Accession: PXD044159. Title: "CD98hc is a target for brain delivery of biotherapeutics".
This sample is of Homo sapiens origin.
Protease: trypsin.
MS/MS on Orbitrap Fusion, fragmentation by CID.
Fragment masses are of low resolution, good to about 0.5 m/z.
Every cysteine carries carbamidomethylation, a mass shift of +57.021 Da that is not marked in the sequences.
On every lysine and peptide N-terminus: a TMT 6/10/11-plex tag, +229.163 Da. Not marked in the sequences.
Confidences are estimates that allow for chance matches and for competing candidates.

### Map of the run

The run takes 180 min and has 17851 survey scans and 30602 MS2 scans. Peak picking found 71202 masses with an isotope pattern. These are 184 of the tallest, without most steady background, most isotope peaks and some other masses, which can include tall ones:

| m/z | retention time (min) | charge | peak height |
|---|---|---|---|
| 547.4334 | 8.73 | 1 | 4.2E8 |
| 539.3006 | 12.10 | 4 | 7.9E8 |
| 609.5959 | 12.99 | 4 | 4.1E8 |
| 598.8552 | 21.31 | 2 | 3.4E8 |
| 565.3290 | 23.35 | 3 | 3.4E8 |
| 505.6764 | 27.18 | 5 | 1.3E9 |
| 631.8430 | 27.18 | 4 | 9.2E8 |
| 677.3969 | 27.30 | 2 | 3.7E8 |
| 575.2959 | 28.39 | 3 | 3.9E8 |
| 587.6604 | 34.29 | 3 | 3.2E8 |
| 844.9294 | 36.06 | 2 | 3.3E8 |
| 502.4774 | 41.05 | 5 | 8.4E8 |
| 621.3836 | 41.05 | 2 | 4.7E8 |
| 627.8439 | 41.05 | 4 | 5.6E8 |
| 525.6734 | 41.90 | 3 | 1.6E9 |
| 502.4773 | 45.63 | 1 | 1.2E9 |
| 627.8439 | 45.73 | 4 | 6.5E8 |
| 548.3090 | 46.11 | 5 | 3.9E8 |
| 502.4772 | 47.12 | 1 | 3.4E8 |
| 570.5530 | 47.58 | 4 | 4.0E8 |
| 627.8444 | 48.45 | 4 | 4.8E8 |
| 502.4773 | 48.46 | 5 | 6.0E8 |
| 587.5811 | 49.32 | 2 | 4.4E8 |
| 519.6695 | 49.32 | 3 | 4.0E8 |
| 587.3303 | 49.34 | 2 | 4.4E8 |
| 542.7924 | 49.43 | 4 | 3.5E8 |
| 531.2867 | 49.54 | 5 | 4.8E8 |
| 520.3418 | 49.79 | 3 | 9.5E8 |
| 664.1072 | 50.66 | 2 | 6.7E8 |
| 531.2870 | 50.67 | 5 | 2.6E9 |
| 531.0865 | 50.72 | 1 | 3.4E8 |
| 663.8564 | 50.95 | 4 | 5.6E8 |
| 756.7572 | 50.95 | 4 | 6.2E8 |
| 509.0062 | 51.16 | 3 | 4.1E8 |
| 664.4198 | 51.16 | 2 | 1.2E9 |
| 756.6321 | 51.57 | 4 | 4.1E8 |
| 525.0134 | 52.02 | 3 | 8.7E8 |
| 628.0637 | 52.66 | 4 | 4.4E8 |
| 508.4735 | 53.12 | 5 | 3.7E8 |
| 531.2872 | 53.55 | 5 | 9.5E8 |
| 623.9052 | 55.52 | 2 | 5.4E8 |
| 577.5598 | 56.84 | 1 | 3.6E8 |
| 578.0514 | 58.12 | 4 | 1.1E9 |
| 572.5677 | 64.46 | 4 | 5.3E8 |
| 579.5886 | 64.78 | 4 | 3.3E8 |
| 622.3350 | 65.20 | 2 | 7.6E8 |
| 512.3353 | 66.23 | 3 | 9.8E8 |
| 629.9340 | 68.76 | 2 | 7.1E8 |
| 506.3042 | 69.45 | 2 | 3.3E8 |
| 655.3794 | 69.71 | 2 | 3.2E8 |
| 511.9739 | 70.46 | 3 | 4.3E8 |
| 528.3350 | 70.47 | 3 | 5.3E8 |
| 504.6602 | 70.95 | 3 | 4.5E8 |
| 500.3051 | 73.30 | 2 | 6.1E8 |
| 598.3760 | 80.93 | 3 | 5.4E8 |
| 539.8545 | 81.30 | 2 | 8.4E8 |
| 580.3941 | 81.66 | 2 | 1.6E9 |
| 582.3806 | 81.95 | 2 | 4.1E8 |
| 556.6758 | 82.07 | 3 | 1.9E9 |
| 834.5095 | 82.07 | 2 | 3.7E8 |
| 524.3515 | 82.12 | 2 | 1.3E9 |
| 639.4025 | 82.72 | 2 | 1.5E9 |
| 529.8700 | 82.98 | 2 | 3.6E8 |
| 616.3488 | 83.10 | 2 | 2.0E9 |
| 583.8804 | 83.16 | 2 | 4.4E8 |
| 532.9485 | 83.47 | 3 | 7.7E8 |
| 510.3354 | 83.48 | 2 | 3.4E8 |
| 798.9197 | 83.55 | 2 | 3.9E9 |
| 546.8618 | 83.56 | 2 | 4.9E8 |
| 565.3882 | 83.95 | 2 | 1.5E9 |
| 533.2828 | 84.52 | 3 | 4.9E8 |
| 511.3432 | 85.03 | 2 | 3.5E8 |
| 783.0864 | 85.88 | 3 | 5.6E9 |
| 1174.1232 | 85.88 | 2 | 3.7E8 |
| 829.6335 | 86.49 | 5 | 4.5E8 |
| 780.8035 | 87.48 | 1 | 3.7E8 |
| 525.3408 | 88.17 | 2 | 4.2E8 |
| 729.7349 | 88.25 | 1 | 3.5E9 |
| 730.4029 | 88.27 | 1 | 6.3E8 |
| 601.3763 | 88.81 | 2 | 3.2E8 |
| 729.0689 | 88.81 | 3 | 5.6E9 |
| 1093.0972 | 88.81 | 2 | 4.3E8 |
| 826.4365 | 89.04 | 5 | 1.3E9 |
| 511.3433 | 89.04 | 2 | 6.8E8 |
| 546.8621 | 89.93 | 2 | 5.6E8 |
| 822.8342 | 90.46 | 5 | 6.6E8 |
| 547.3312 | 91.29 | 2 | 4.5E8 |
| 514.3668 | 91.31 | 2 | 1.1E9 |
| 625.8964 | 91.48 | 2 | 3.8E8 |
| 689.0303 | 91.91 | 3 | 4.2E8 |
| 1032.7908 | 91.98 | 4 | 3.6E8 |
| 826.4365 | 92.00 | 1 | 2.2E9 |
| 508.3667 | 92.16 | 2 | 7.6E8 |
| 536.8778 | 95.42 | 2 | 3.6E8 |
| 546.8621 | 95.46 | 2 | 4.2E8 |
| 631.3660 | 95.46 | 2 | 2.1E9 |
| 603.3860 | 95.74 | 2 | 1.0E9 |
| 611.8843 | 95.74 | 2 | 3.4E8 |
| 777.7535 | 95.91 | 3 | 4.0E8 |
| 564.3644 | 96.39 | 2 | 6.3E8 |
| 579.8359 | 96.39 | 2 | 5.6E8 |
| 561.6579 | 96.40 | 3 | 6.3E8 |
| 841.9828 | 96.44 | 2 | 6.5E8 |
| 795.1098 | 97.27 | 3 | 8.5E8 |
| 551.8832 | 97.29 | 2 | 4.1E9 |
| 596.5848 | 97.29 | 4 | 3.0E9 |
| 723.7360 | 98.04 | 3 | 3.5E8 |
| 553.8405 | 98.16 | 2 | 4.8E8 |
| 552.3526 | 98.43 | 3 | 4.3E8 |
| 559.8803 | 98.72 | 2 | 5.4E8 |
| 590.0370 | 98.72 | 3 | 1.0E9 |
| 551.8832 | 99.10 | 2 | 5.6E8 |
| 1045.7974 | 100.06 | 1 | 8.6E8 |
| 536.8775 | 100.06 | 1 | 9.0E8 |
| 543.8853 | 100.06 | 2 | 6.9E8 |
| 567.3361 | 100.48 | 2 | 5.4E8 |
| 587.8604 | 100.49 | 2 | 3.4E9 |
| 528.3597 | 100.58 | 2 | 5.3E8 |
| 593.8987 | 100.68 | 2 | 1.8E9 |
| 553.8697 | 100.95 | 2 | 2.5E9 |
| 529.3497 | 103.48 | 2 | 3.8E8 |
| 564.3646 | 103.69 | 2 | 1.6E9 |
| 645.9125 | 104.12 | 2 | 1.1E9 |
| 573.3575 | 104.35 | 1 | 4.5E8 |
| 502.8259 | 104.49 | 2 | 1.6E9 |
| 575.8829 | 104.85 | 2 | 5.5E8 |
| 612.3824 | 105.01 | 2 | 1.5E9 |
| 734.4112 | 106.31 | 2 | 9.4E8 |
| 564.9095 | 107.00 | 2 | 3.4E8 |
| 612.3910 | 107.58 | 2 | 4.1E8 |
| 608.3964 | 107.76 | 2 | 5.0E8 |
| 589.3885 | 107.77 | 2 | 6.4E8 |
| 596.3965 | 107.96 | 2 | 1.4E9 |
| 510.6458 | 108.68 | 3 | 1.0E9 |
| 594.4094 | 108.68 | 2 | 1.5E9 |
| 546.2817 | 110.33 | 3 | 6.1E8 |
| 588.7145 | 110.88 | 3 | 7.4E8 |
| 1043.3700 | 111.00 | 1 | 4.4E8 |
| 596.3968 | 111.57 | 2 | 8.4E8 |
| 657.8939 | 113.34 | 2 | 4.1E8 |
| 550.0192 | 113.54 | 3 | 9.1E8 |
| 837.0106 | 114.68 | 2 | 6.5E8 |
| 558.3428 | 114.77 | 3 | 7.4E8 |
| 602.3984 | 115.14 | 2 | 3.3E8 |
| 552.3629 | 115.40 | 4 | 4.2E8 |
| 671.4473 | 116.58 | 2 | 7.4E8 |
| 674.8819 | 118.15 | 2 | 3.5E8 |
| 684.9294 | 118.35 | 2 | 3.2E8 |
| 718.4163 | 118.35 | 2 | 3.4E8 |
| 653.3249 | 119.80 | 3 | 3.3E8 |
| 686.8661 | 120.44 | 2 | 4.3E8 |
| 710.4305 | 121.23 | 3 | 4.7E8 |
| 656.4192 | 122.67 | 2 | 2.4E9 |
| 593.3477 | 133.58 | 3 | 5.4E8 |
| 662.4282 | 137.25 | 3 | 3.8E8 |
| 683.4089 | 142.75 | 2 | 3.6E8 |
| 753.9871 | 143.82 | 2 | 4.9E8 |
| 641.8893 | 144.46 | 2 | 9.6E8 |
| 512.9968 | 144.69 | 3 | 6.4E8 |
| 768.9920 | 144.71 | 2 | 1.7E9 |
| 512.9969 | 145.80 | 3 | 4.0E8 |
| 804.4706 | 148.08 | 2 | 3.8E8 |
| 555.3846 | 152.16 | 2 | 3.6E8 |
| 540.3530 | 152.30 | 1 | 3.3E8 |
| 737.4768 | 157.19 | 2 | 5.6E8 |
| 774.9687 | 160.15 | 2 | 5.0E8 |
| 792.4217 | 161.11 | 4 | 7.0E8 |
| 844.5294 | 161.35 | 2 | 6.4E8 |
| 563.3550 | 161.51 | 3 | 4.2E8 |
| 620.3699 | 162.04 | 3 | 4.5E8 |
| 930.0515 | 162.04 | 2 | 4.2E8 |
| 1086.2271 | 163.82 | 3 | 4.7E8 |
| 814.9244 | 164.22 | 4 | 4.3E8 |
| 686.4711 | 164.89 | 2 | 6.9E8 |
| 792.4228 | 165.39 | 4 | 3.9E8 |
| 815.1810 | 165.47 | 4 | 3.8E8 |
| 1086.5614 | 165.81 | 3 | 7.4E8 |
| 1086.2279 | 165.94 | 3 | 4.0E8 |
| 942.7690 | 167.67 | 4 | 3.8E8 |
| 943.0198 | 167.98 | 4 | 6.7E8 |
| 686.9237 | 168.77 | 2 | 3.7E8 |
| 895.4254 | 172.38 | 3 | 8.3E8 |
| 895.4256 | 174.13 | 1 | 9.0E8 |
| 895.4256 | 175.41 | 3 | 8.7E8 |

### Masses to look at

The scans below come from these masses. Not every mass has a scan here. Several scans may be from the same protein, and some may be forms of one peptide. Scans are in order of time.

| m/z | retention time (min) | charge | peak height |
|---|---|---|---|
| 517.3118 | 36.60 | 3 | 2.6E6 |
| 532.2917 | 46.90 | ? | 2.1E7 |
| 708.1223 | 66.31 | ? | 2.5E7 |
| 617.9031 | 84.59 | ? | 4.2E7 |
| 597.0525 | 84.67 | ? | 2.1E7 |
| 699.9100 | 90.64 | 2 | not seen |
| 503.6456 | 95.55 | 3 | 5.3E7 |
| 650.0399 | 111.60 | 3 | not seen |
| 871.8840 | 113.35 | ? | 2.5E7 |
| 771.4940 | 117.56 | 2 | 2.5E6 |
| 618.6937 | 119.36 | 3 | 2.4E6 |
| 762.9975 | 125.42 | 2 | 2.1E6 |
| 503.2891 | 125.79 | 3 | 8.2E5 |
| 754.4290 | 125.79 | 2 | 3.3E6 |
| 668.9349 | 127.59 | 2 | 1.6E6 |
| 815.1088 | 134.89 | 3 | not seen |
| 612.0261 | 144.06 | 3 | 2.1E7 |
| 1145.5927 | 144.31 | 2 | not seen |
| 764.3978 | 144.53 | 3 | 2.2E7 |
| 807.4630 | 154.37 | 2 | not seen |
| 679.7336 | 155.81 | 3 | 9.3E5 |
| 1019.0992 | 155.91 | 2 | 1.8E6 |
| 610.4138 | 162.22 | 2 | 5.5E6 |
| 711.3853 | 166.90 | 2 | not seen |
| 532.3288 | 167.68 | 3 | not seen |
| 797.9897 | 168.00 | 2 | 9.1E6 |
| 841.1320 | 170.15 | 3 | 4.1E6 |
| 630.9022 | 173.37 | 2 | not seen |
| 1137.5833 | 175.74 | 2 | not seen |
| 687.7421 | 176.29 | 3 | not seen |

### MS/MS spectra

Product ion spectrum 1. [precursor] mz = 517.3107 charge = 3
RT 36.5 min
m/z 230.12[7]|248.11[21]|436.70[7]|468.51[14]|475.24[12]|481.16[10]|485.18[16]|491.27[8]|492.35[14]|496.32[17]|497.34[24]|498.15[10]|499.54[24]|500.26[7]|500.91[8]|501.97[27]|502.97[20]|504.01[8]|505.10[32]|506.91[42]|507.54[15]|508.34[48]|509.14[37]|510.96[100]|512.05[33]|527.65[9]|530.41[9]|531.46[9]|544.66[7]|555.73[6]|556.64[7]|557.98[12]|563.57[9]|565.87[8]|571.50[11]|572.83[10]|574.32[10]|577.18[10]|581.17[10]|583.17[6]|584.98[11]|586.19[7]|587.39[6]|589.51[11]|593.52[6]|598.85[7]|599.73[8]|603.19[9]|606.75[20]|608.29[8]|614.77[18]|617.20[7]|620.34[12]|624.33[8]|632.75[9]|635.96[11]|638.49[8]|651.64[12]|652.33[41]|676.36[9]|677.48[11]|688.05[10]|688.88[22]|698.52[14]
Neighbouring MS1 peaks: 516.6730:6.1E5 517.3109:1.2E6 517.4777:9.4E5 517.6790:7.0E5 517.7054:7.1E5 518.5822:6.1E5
Match: no peptide assigned

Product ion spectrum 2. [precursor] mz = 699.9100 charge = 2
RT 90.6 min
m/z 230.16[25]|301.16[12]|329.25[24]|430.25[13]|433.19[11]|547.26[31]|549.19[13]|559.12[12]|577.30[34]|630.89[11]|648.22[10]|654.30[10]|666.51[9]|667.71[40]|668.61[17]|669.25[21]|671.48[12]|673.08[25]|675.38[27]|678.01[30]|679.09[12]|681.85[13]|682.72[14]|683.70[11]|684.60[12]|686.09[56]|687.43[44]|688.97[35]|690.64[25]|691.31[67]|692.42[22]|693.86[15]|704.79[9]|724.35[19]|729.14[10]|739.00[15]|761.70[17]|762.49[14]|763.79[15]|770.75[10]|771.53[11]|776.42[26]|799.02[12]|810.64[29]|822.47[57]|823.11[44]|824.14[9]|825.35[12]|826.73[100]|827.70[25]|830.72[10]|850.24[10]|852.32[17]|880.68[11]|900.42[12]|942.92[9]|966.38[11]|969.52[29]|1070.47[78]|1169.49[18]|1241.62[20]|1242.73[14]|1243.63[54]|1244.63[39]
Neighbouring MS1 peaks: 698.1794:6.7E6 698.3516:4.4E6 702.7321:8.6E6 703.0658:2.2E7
Match: VTFFQNGK - 0.99
Peak assignments: 1070.47 [y7+] | 691.31 [precursor-H2O++] | 822.47 [y5+] | 577.30 [b3+] | 547.26 [y3+] | 969.52 [y6+] | 675.38 [y4+] | 329.25 [b1+] | 724.35 [b4+] | 852.32 [b5+] | 430.25 [b2+] | 301.16 [a1+] | 966.38 [b6+] | 433.19 [y2+]

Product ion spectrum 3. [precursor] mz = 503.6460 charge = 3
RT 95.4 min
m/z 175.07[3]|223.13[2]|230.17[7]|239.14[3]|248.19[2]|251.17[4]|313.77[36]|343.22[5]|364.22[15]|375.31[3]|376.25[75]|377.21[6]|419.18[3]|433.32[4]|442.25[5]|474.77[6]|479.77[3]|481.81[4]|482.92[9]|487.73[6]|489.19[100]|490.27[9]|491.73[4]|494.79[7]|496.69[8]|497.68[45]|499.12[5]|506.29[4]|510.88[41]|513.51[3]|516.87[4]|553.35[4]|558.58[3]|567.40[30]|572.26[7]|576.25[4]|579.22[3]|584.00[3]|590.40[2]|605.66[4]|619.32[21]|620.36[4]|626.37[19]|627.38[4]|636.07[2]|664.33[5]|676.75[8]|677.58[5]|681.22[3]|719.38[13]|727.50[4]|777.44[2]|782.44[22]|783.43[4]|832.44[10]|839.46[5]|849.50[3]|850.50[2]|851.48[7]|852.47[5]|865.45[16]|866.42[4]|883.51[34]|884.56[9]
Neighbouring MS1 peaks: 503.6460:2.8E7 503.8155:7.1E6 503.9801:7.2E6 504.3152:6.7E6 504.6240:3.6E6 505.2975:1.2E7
Match: IYLYTHLK - 0.99
Peak assignments: 489.19 [y2+] | 376.25 [y1+] | 497.68 [precursor-H2O+++] | 510.88 [b6++] | 313.77 [y3++] | 883.51 [b5+] | 567.40 [b7++] | 782.44 [b4+] | 619.32 [b3+] | 626.37 [y3+] | 865.45 [b5-H2O+] | 364.22 [y4++] | 884.56 [b5+ isotope] | 490.27 [y2+ isotope] | 377.21 [y1+ isotope] | 442.25 [b5++] | 343.22 [b1+] | 727.50 [y4+] | 783.43 [b4+ isotope] | 866.42 [b5-H2O+ isotope] | 627.38 [y3+ isotope] | 620.36 [b3+ isotope] | 506.29 [b2+] | 584.00 [y7++]

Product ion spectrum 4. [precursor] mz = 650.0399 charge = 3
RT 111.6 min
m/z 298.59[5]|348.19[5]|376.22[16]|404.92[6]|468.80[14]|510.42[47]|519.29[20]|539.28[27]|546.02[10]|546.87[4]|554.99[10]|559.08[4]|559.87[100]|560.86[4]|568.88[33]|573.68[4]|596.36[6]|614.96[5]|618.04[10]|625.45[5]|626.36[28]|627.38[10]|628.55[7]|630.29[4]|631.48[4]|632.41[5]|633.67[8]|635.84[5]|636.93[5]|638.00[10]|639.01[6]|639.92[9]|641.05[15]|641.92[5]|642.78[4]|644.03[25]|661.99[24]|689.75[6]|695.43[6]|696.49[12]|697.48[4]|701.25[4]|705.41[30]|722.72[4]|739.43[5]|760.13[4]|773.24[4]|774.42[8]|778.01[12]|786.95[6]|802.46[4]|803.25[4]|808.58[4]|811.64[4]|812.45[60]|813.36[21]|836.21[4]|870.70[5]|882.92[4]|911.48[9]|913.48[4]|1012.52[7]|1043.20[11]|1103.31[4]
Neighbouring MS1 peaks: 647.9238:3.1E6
Match: AASHVLQTVWSYK - 0.99
Peak assignments: 559.87 [b9-H2O++] | 812.45 [y4+] | 510.42 [b8-H2O++] | 568.88 [b9++] | 705.41 [b11++] | 626.36 [y3+] | 539.28 [y2+] | 644.03 [precursor-H2O+++] | 661.99 [b10++] | 813.36 [y4+ isotope] | 519.29 [b8++] | 376.22 [y1+] | 468.80 [b7++] | 696.49 [b11-H2O++] | 778.01 [b12-H2O++] | 911.48 [y5+] | 1012.52 [y6+] | 786.95 [b12++] | 596.36 [b4+] | 695.43 [b5+] | 348.19 [b5++] | 298.59 [b4++] | 808.58 [b6+]

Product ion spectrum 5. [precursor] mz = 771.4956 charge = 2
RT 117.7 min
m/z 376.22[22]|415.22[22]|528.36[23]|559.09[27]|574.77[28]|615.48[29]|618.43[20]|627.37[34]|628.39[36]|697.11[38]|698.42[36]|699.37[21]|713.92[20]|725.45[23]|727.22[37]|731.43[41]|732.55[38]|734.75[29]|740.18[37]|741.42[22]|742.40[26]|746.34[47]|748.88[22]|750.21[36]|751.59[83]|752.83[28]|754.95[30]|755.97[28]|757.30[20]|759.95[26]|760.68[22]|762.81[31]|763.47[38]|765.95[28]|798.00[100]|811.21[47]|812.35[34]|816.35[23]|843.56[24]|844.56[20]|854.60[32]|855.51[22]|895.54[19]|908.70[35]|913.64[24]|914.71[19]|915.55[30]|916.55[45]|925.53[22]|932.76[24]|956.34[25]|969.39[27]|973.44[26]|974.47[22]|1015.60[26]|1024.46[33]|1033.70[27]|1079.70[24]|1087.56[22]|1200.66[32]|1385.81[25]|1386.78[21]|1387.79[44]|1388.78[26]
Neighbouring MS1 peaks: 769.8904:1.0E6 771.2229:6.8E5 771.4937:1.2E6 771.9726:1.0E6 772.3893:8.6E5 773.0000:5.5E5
Match: GQIVAILQNK - 0.90
Peak assignments: 731.43 [y4+] | 763.47 [precursor-NH3++] | 698.42 [b5+] | 628.39 [y9++] | 627.37 [b4+] | 762.81 [precursor-H2O++] | 915.55 [y6+] | 528.36 [b3+] | 415.22 [b2+] | 376.22 [y1+] | 699.37 [b5+ isotope] | 844.56 [y5+] | 618.43 [y3+]

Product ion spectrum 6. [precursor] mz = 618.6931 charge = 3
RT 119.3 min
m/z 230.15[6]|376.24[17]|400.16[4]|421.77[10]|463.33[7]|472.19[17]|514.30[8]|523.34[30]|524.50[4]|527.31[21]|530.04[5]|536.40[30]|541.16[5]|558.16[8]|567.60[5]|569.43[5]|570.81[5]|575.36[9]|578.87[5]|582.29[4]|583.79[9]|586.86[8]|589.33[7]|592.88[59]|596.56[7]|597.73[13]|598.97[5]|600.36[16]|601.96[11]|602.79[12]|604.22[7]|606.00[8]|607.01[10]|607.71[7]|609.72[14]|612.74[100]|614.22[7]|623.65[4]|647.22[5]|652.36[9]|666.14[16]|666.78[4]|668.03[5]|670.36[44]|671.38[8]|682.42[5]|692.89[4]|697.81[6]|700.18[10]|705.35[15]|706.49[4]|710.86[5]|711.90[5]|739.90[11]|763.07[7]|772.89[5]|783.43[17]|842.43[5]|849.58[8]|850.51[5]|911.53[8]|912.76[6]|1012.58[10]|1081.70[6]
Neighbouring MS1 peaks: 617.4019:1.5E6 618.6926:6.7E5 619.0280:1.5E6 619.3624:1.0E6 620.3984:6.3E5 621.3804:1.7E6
Match: ASVAFHTQLFFK - 0.99
Peak assignments: 612.74 [precursor-H2O+++] | 592.88 [b9++] | 670.36 [y3+] | 536.40 [b8++] | 523.34 [y2+] | 527.31 [b8-H2O++] | 376.24 [y1+] | 783.43 [y4+] | 472.19 [b7++] | 666.14 [b10++] | 705.35 [b5+] | 739.90 [b11++] | 1012.58 [y6+] | 421.77 [b6++] | 652.36 [y3-H2O+] | 583.79 [b9-H2O++] | 575.36 [y7++] | 558.16 [b4+] | 671.38 [y3+ isotope] | 911.53 [y5+] | 842.43 [b6+] | 706.49 [b5+ isotope] | 524.50 [y2+ isotope]

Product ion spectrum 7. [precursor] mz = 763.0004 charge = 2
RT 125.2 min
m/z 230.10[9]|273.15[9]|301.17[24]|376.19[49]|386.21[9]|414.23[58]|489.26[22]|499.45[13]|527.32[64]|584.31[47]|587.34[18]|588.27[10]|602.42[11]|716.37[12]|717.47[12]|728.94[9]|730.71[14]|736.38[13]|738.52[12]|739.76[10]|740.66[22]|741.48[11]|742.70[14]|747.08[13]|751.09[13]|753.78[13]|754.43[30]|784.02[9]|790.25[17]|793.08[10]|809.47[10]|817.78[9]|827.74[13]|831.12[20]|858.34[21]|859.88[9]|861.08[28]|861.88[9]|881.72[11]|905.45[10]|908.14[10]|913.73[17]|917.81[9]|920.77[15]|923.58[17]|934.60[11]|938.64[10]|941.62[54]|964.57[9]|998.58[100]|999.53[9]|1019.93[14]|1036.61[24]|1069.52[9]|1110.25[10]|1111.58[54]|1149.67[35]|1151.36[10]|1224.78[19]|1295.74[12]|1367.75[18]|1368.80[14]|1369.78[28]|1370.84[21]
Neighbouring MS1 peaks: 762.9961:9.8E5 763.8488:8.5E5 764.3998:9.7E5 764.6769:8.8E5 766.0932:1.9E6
Match: ALLGPQNLIK - 0.99
Peak assignments: 998.58 [y7+] | 527.32 [b3+] | 414.23 [b2+] | 941.62 [y6+] | 1111.58 [y8+] | 376.19 [y1+] | 584.31 [b4+] | 1149.67 [b9+] | 301.17 [b1+] | 1036.61 [b8+] | 489.26 [y2+] | 1224.78 [y9+] | 923.58 [b7+] | 716.37 [y4+] | 602.42 [y3+] | 905.45 [b7-H2O+] | 809.47 [b6+] | 999.53 [y7+ isotope] | 273.15 [a1+] | 386.21 [a2+]

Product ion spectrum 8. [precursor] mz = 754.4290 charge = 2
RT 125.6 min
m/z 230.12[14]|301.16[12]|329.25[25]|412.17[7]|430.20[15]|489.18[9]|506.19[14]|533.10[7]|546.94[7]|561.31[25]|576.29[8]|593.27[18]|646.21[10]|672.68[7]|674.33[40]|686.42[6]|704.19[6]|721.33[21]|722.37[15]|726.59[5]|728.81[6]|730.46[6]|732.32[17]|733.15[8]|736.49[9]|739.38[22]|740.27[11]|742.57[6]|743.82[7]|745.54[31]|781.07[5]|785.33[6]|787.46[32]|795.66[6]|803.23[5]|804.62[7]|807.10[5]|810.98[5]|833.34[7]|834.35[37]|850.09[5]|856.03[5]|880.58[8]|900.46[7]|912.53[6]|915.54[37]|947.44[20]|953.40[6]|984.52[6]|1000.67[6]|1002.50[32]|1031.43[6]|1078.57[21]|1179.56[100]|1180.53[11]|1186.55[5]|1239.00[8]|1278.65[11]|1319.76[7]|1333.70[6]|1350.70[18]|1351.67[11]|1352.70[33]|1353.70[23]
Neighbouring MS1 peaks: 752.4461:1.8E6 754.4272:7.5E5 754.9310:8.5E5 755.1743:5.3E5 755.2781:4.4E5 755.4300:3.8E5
Match: VTMILQSPSFR - 0.99
Peak assignments: 1179.56 [y10+] | 674.33 [b4+] | 915.54 [b6+] | 834.35 [y7+] | 1002.50 [b7+] | 787.46 [b5+] | 745.54 [precursor-H2O++] | 561.31 [b3+] | 329.25 [b1+] | 721.33 [y6+] | 1078.57 [y9+] | 947.44 [y8+] | 593.27 [y5+] | 430.20 [b2+] | 506.19 [y4+] | 301.16 [a1+] | 1180.53 [y10+ isotope] | 489.18 [y4-NH3+] | 576.29 [y5-NH3+] | 412.17 [b2-H2O+] | 984.52 [b7-H2O+] | 1333.70 [b10+] | 1186.55 [b9+]

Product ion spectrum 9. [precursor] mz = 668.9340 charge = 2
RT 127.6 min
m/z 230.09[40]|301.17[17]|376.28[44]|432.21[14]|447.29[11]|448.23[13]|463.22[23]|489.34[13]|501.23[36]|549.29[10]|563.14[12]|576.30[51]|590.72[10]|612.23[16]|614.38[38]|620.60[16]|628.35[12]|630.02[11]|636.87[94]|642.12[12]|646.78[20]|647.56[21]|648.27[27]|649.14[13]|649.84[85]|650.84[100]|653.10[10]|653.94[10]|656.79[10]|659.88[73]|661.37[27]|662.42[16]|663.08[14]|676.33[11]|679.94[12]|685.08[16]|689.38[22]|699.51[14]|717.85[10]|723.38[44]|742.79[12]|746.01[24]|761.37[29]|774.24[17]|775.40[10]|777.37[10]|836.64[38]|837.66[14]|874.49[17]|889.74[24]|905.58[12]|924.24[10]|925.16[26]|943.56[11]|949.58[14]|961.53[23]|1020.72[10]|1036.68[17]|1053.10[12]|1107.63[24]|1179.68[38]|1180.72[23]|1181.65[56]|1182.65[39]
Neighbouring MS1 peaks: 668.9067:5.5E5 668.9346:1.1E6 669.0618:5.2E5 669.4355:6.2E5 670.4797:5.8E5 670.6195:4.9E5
Match: ASLIFSLK - 0.90 / SAIIFSIK - 0.05
Different peptides fit this precursor.
Peak assignments (top candidate): 659.88 [precursor-H2O++] | 576.30 [y3+] | 376.28 [y1+] | 723.38 [y4+] | 614.38 [b4+] | 836.64 [y5+] | 501.23 [b3+] | 761.37 [b5+] | 961.53 [b7+] | 301.17 [b1+] | 1036.68 [y7+] | 949.58 [y6+] | 837.66 [y5+ isotope] | 489.34 [y2+] | 943.56 [b7-H2O+]

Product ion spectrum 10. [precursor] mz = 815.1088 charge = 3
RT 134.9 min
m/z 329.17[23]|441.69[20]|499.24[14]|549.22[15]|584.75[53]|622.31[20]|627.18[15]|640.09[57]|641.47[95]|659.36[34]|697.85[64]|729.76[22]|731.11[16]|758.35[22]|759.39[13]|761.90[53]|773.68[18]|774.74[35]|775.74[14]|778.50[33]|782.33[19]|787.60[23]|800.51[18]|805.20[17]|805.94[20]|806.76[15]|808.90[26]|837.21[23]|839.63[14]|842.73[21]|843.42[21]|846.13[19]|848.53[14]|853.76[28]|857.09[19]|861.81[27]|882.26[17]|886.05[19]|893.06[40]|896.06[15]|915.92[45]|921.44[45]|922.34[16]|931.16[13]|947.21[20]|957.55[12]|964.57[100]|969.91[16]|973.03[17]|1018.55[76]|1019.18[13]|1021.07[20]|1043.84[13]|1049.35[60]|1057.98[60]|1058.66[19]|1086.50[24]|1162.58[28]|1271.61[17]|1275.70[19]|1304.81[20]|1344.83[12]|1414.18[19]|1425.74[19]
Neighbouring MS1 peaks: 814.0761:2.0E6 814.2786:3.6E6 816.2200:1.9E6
Match: AIAHPYSQALIQYVCGLGPR - 0.99
Peak assignments: 641.47 [b10++] | 697.85 [b11++] | 1057.98 [b17++] | 1049.35 [y9+] | 584.75 [b9++] | 761.90 [b12++] | 921.44 [y8+] | 893.06 [b14++] | 659.36 [y6+] | 1162.58 [y10+] | 1086.50 [b18++] | 329.17 [y3+] | 758.35 [y7+] | 843.42 [b13++] | 441.69 [b6++] | 622.31 [b4+] | 1275.70 [y11+] | 973.03 [b15++] | 922.34 [y8+ isotope] | 549.22 [b8++] | 499.24 [y5+] | 759.39 [y7+ isotope]

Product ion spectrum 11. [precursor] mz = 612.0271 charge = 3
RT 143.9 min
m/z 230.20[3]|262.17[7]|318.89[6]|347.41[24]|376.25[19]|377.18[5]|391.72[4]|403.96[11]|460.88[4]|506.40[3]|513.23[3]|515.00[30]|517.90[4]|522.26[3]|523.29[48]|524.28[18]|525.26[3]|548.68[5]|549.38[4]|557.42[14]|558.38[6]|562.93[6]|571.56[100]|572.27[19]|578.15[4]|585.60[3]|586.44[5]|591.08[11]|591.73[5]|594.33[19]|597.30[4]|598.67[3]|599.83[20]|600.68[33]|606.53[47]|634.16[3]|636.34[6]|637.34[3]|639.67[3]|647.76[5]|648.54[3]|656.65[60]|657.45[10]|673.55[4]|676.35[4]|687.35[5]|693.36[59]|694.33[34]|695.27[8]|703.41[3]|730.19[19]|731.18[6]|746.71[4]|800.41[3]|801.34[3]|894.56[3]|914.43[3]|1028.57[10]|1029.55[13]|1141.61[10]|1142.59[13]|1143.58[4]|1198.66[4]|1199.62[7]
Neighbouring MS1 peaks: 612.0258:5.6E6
Match: GWLTINNIGIM(ox)K - 0.99
Peak assignments: 571.56 [b8++] | 656.65 [b10++] | 693.36 [y4+] | 523.29 [y2+] | 694.33 [y4+ isotope] | 515.00 [b7++] | 347.41 [y4++] | 599.83 [b9++] | 730.19 [b11++] | 376.25 [y1+] | 524.28 [y2+ isotope] | 591.08 [b9-H2O++] | 403.96 [y5++] | 1141.61 [b8+] | 1028.57 [b7+] | 262.17 [y2++] | 636.34 [y3+] | 687.35 [b4+] | 586.44 [b3+] | 377.18 [y1+ isotope] | 676.35 [y4-NH3+] | 460.88 [y6++] | 517.90 [y7++] | 1198.66 [b9+] | 914.43 [b6+] | 800.41 [b5+] | 637.34 [y3+ isotope]

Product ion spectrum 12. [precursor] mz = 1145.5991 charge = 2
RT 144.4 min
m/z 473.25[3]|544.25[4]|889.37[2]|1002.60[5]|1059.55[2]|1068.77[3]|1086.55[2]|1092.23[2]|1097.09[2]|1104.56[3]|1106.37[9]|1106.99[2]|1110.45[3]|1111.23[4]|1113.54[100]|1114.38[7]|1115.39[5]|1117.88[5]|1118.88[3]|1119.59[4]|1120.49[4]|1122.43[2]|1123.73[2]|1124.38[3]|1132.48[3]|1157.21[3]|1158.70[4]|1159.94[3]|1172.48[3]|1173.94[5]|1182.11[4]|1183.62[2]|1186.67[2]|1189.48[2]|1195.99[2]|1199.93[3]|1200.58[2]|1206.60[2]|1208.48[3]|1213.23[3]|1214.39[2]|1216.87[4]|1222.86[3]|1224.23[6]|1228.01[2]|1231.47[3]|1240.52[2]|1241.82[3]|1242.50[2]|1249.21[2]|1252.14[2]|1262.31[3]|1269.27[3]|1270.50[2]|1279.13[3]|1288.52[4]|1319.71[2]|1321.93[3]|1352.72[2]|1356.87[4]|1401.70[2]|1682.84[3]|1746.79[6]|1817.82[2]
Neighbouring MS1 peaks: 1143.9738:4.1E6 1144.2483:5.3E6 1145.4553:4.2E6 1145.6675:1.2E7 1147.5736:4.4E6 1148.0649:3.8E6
Match: GWAPTFLGYSM(ox)QGLCK - 0.90
Peak assignments: 1746.79 [y13+] | 1288.52 [y9+] | 544.25 [b3+] | 1231.47 [y8+] | 473.25 [b2+] | 1817.82 [y14+] | 1401.70 [y10+] | 1059.55 [b8+] | 889.37 [b6+]

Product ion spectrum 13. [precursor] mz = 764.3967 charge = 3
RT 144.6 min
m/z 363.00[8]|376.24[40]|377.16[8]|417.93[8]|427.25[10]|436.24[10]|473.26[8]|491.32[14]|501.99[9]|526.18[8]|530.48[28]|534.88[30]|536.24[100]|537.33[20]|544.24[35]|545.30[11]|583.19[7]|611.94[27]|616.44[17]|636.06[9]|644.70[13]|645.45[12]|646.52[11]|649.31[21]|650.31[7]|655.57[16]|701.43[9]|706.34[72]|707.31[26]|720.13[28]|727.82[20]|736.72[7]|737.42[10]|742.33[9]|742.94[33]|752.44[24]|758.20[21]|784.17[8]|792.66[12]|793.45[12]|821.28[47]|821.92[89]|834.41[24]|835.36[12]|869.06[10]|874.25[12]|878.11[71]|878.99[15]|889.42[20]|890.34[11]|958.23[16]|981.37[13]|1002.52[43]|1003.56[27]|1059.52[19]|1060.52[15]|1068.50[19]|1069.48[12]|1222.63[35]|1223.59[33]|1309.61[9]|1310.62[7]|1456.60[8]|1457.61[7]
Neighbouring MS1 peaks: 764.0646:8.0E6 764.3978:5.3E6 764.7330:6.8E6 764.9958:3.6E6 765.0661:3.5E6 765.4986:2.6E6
Match: GWAPTFLGYSM(ox)QGLCK at M+1 - 0.90
Peak assignments: 536.24 [y2+] | 706.34 [y4+] | 878.11 [b14++] | 821.28 [b13++] | 1002.52 [b7+ or y15++] | 376.24 [y1+] | 544.24 [b3+] | 1222.63 [b9+] | 1223.59 [b9+ isotope] | 534.88 [y7++] | 530.48 [b8++] | 611.94 [b9++] | 707.31 [y4+ isotope] | 834.41 [y5+] | 649.31 [y3+] | 758.20 [precursor-H2O+++] | 889.42 [b6+] | 537.33 [y2+ isotope] | 1059.52 [b8+] | 1068.50 [y7+] | 616.44 [y8++] | 958.23 [b15++] | 655.57 [b10++] | 1060.52 [b8+ isotope] | 491.32 [y6++] | 981.37 [y6+] | 644.70 [y9++] | 1069.48 [y7+ isotope] | 835.36 [y5+ isotope] | 874.25 [y13++] | 545.30 [b3+ isotope] | 890.34 [b6+ isotope] | 869.06 [b14-H2O++] | 742.33 [b5+] | 701.43 [y10++] | 1309.61 [b10+] | 473.26 [b2+] | 417.93 [y5++] | 1456.60 [b11+] | 377.16 [y1+ isotope] | 650.31 [y3+ isotope] | 1457.61 [b11+ isotope] | 1310.62 [b10+ isotope]

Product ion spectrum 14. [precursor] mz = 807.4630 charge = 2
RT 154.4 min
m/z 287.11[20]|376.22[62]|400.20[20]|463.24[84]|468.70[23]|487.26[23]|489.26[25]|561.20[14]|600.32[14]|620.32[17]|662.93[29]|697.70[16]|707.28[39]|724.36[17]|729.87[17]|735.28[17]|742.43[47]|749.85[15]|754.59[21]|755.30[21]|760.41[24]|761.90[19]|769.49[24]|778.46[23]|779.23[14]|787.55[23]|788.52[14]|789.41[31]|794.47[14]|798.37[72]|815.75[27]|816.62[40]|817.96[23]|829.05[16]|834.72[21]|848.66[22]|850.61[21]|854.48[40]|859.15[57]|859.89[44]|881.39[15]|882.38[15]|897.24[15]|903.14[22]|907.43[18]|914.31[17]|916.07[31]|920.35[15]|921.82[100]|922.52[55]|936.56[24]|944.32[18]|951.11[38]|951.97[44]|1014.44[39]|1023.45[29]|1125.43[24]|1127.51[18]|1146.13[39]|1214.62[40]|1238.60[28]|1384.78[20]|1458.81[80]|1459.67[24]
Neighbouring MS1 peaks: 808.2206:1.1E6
Match: GISICFSMLK - 0.99
Peak assignments: 798.37 [precursor-H2O++] | 376.22 [y1+] | 742.43 [b5-H2O+] | 854.48 [y5+] | 1214.62 [y8+] | 707.28 [y4+] | 1014.44 [y6+] | 1238.60 [b9+] | 489.26 [y2+] | 1125.43 [b8+] | 760.41 [b5+] | 487.26 [b3+] | 287.11 [b1+] | 400.20 [b2+] | 907.43 [b6+] | 1127.51 [y7+] | 620.32 [y3+] | 600.32 [b4+]

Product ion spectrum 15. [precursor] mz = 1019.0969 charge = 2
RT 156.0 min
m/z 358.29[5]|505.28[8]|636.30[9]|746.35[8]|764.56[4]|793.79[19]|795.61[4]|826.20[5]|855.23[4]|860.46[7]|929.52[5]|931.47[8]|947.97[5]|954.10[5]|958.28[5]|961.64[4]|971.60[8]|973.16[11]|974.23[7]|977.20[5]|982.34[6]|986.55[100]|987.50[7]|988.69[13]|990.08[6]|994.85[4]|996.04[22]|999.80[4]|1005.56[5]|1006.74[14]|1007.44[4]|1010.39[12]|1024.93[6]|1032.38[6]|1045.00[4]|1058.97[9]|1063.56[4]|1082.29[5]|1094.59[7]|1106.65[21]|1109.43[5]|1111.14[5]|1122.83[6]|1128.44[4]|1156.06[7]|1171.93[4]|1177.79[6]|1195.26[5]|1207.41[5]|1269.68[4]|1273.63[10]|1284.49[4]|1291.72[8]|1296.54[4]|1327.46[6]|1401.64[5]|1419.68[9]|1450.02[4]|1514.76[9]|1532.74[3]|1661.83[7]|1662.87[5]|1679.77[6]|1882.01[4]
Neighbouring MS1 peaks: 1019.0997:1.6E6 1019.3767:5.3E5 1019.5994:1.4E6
Match: QFLQNATQLQLFK - 0.99
Peak assignments: 1106.65 [y7+] | 988.69 [y6-NH3+] | 1273.63 [b9+] | 1419.68 [y10+] | 1514.76 [b11+] | 636.30 [y3+] | 931.47 [b6+] | 746.35 [b4+] | 1291.72 [y9+] | 1661.83 [b12+] | 1177.79 [y8+] | 1679.77 [y12+] | 1032.38 [b7+] | 1005.56 [y6+] | 1401.64 [b10+] | 764.56 [y4+] | 1532.74 [y11+]

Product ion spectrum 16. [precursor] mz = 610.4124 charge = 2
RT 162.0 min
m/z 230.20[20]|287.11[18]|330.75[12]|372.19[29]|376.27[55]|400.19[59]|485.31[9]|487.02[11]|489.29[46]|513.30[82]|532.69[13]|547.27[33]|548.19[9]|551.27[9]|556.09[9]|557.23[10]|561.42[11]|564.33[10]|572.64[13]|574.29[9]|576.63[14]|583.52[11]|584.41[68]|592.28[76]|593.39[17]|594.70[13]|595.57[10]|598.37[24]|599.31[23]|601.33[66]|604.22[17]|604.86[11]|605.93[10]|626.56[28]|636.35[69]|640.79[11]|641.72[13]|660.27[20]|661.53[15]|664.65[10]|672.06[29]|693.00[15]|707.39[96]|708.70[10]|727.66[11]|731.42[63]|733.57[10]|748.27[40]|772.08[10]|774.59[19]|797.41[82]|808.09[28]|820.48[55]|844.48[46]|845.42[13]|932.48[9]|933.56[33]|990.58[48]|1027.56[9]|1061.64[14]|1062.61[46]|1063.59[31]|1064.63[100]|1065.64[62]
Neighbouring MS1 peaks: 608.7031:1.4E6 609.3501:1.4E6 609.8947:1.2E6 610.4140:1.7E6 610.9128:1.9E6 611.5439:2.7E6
Match: GLLAFLK - 0.99
Peak assignments: 707.39 [y4+] | 513.30 [b3+] | 636.35 [y3+] | 584.41 [b4+] | 601.33 [precursor-H2O++] | 731.42 [b5+] | 400.19 [b2+] | 376.27 [y1+] | 820.48 [y5+] | 489.29 [y2+] | 844.48 [b6+] | 933.56 [y6+] | 372.19 [a2+] | 287.11 [b1+] | 845.42 [b6+ isotope] | 485.31 [a3+]

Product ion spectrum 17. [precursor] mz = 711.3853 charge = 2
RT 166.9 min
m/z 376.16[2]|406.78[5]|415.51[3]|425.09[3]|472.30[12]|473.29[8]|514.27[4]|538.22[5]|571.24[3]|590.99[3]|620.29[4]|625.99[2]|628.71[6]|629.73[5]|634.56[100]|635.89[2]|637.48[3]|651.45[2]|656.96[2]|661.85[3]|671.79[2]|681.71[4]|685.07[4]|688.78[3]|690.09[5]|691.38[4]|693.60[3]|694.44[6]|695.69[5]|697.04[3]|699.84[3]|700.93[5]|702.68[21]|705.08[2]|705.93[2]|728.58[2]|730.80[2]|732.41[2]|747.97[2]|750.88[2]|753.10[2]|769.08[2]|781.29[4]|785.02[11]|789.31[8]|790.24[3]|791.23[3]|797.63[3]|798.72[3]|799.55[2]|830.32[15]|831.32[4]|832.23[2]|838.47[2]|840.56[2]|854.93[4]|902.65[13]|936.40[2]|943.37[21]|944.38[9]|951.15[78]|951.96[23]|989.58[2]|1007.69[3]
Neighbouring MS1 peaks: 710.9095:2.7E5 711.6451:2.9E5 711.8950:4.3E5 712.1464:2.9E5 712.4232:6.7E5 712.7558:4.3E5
Match: no reliable match

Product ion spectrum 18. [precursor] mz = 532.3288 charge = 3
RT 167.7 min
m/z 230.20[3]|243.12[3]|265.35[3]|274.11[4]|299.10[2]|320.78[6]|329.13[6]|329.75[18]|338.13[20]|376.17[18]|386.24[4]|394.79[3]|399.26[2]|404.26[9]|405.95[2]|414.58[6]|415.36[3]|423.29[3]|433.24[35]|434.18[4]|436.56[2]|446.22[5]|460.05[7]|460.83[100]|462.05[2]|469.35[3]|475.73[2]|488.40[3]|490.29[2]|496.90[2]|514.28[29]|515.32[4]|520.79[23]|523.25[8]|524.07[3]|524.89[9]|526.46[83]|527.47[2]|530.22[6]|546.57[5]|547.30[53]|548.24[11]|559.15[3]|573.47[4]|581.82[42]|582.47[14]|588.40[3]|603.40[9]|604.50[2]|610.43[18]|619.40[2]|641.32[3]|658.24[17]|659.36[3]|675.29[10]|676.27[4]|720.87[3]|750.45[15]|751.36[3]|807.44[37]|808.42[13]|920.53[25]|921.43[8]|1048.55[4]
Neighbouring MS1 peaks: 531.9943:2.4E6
Match: FLLFGLQNGK - 0.99
Peak assignments: 460.83 [b6++] | 526.46 [precursor-H2O+++] | 547.30 [y3+] | 581.82 [b8++] | 807.44 [b5+] | 433.24 [y2+] | 920.53 [b6+] | 338.13 [y4++] | 376.17 [y1+] | 610.43 [b9++] | 658.24 [y4-NH3+] | 750.45 [b4+] | 808.42 [b5+ isotope] | 548.24 [y3+ isotope] | 675.29 [y4+] | 404.26 [b5++] | 603.40 [b3+] | 524.89 [b7++] | 921.43 [b6+ isotope] | 530.22 [y3-NH3+] | 1048.55 [b7+] | 434.18 [y2+ isotope] | 676.27 [y4+ isotope] | 274.11 [y3++] | 423.29 [y6++] | 659.36 [y4-NH3+ isotope] | 394.79 [y5++] | 751.36 [b4+ isotope] | 604.50 [b3+ isotope] | 496.90 [y7++] | 490.29 [b2+]

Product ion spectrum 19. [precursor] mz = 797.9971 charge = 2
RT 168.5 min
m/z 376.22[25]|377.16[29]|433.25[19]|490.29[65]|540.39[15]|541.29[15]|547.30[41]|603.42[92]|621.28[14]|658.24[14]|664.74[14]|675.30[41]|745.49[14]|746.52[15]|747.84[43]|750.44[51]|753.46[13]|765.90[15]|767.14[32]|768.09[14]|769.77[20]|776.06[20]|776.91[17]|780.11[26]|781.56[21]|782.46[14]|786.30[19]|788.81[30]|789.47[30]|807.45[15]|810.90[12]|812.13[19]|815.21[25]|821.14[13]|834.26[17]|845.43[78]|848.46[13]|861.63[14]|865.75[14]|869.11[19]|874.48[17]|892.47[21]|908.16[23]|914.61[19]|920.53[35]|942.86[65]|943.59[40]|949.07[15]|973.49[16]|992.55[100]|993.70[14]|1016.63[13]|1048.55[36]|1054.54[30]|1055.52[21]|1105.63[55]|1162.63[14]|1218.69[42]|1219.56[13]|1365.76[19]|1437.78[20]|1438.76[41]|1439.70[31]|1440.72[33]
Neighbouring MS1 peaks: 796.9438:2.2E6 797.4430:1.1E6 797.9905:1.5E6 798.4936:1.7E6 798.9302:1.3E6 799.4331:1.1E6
The same neutral mass as scan 18, at another charge. Recurring here: scan 18's b4+, b5+, b6+, b7+, y1+, y2+, y3+ and y4+.
Match: FLLFGLQNGK - 0.90
Peak assignments: 992.55 [y7+] | 603.42 [b3+] | 845.43 [y6+] | 490.29 [b2+] | 1105.63 [y8+] | 750.44 [b4+] | 1218.69 [y9+] | 547.30 [y3+] | 675.30 [y4+] | 1048.55 [b7+] | 920.53 [b6+] | 788.81 [precursor-H2O++] | 377.16 [b1+] | 376.22 [y1+] | 433.25 [y2+] | 807.45 [b5+] | 1162.63 [b8+] | 993.70 [y7+ isotope]

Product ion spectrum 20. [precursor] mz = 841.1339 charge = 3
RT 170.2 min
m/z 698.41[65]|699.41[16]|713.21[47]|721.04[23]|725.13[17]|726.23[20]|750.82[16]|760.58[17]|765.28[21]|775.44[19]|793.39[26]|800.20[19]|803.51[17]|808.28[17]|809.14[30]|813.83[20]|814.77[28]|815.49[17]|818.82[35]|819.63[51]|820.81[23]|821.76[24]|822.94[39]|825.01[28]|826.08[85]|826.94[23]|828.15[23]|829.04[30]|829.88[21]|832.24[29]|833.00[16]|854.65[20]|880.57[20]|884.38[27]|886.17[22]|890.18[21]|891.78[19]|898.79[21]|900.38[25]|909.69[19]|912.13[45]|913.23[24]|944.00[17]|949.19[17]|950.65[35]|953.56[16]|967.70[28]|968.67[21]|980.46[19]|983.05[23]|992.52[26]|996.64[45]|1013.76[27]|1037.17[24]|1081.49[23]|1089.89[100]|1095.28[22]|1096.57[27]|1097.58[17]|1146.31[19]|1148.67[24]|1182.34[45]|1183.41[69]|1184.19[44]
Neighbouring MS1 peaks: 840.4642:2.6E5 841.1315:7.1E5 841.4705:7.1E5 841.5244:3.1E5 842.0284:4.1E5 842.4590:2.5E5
Match: IWSSYTEYIFFRPPQK at M+1 - 0.95
Peak assignments: 1089.89 [y15++] | 698.41 [y4+] | 713.21 [y9++] | 912.13 [b12++] | 996.64 [y14++] | 1096.57 [b7+] | 1148.67 [y7+] | 828.15 [y11++] | 854.65 [y5+] | 909.69 [y12++] | 1097.58 [b7+ isotope] | 760.58 [b10++] | 699.41 [y4+ isotope]

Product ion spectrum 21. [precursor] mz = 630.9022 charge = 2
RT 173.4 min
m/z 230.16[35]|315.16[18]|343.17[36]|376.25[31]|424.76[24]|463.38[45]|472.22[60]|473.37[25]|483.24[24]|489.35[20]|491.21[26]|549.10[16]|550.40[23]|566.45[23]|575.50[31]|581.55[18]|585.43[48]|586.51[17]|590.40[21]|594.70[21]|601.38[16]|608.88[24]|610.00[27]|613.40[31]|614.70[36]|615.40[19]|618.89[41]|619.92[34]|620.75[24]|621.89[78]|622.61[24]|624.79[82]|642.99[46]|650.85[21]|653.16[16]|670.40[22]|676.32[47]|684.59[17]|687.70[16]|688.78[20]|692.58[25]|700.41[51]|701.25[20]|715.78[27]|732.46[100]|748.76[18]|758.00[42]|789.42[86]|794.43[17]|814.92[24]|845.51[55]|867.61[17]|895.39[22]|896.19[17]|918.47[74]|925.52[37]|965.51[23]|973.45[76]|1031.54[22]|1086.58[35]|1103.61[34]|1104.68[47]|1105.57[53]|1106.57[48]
Match: LELFLQLR - 0.85 / something else - 0.15
Peak assignments: 732.46 [b4+] | 789.42 [y6+] | 621.89 [precursor-H2O++] | 973.45 [b6+] | 918.47 [y7+] | 472.22 [b2+] | 845.51 [b5+] | 585.43 [b3+] | 676.32 [y5+] | 343.17 [b1+] | 1086.58 [b7+] | 473.37 [b2+ isotope] | 315.16 [a1+] | 586.51 [b3+ isotope]

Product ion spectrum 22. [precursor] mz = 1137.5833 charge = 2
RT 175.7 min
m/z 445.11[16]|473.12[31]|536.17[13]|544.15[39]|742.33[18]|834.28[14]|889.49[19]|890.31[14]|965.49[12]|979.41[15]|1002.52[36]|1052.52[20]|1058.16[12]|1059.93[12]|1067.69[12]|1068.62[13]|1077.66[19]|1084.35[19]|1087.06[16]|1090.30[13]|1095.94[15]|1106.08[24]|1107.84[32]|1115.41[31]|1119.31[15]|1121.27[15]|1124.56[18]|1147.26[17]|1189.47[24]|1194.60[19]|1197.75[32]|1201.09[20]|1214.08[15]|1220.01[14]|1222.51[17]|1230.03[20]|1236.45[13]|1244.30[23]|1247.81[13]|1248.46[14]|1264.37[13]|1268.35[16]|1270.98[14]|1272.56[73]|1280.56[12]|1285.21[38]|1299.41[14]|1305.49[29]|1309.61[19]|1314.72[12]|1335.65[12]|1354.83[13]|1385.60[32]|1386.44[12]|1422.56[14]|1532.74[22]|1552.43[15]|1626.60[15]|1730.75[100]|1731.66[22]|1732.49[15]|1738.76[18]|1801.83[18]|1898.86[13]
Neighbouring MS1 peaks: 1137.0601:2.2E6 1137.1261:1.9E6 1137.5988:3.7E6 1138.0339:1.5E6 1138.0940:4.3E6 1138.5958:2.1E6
Compared with scan 12, the neutral mass is about 16.03 Da lighter. Shared peaks include that scan's b2+, b3+ and b6+. Moved by the same mass: that scan's y9+ to 1272.56, y10+ to 1385.60, y13+ to 1730.75, y14+ to 1801.83.
Match: GWAPTFLGYSMQGLCK - 0.90
Peak assignments: 1730.75 [y13+] | 1272.56 [y9+] | 544.15 [b3+] | 1002.52 [b7+] | 1385.60 [y10+] | 473.12 [b2+] | 1532.74 [y11+] | 1731.66 [y13+ isotope] | 1052.52 [y7+] | 889.49 [b6+] | 1194.60 [a9+] | 1309.61 [b10+] | 1801.83 [y14+] | 742.33 [b5+] | 1738.76 [b14+] | 1222.51 [b9+] | 834.28 [y5+] | 1422.56 [b11-H2O+] | 890.31 [b6+ isotope] | 536.17 [y2+] | 1898.86 [b15+] | 965.49 [y6+] | 1386.44 [y10+ isotope]

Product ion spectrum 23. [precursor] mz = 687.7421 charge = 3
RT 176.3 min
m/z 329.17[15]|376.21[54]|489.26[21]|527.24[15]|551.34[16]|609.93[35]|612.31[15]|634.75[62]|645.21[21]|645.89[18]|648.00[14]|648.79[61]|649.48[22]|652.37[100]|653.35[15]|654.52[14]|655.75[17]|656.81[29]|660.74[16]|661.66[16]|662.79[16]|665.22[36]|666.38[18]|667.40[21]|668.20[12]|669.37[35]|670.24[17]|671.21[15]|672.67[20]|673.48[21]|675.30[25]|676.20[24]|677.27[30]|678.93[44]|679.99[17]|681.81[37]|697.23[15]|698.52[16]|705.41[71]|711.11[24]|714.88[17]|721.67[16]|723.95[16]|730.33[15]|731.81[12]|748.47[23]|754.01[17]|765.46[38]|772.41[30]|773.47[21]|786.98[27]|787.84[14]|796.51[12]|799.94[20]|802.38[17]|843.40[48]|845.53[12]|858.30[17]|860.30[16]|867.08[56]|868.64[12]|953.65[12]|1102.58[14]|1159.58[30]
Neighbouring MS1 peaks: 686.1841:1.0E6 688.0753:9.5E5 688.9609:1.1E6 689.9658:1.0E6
Match: VPFLSSLEGHIYLK - 0.99
Peak assignments: 652.37 [y3+] | 705.41 [b11++] | 648.79 [b10++] | 867.08 [y13++] | 376.21 [y1+] | 843.40 [b13++] | 765.46 [y4+] | 681.81 [precursor-H2O+++] | 1159.58 [b9+] | 786.98 [b12++] | 748.47 [y4-NH3+] | 489.26 [y2+] | 653.35 [y3+ isotope] | 329.17 [b1+] | 1102.58 [b8+]

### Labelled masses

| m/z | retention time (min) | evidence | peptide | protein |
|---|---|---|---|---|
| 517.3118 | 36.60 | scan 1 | not assigned | - |
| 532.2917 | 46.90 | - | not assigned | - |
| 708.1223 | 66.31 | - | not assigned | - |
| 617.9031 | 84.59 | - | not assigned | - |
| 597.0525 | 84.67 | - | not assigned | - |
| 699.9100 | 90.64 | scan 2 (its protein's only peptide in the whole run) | VTFFQNGK | FCGR2A (or a close relative) (rests on one peptide) |
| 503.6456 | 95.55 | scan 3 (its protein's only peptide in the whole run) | IYLYTHLK | KIAA0513 (rests on one peptide) |
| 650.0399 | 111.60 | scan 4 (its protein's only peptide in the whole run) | AASHVLQTVWSYK | ARVCF (rests on one peptide) |
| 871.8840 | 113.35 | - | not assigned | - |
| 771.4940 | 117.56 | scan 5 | GQIVAILQNK | ARHGEF37 |
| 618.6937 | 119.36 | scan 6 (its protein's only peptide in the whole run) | ASVAFHTQLFFK | DIS3 (rests on one peptide) |
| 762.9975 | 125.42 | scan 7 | ALLGPQNLIK | ARHGEF37 |
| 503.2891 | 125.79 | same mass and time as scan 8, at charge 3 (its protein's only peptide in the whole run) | VTMILQSPSFR | ADD2 (rests on one peptide) |
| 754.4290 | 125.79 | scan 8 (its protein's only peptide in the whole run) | VTMILQSPSFR | ADD2 (rests on one peptide) |
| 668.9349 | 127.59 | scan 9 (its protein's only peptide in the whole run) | ASLIFSLK | TPH1 (rests on one peptide) |
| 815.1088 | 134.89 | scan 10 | AIAHPYSQALIQYVCGLGPR | SUPT6H |
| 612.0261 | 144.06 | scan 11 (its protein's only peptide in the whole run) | GWLTINNIGIM(ox)K | DNM1 (rests on one peptide) |
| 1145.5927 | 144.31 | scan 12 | GWAPTFLGYSM(ox)QGLCK | SLC25A3 |
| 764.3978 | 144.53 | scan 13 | GWAPTFLGYSM(ox)QGLCK at M+1 | SLC25A3 |
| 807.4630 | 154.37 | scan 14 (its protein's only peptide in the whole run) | GISICFSMLK | XPO7 (rests on one peptide) |
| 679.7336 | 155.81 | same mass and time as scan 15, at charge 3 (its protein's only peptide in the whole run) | QFLQNATQLQLFK | DENND1A (rests on one peptide) |
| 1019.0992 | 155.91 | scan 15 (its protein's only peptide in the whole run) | QFLQNATQLQLFK | DENND1A (rests on one peptide) |
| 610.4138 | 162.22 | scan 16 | GLLAFLK | AGPAT3 |
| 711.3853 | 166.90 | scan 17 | not assigned | - |
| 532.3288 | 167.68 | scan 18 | FLLFGLQNGK | TNXB |
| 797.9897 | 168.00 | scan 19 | FLLFGLQNGK | TNXB |
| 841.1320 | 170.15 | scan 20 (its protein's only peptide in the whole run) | IWSSYTEYIFFRPPQK at M+1 | KCTD8 (rests on one peptide) |
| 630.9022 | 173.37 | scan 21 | LELFLQLR | TRIO |
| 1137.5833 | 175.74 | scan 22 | GWAPTFLGYSMQGLCK | SLC25A3 |
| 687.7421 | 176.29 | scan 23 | VPFLSSLEGHIYLK | ANLN |

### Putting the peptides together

- Scans 5 and 7: 2 peptides of Rho guanine nucleotide exchange factor 37 (ARHGEF37, A1IGU5). These scans cover residues 353-362 and 530-539 of its 675 residues.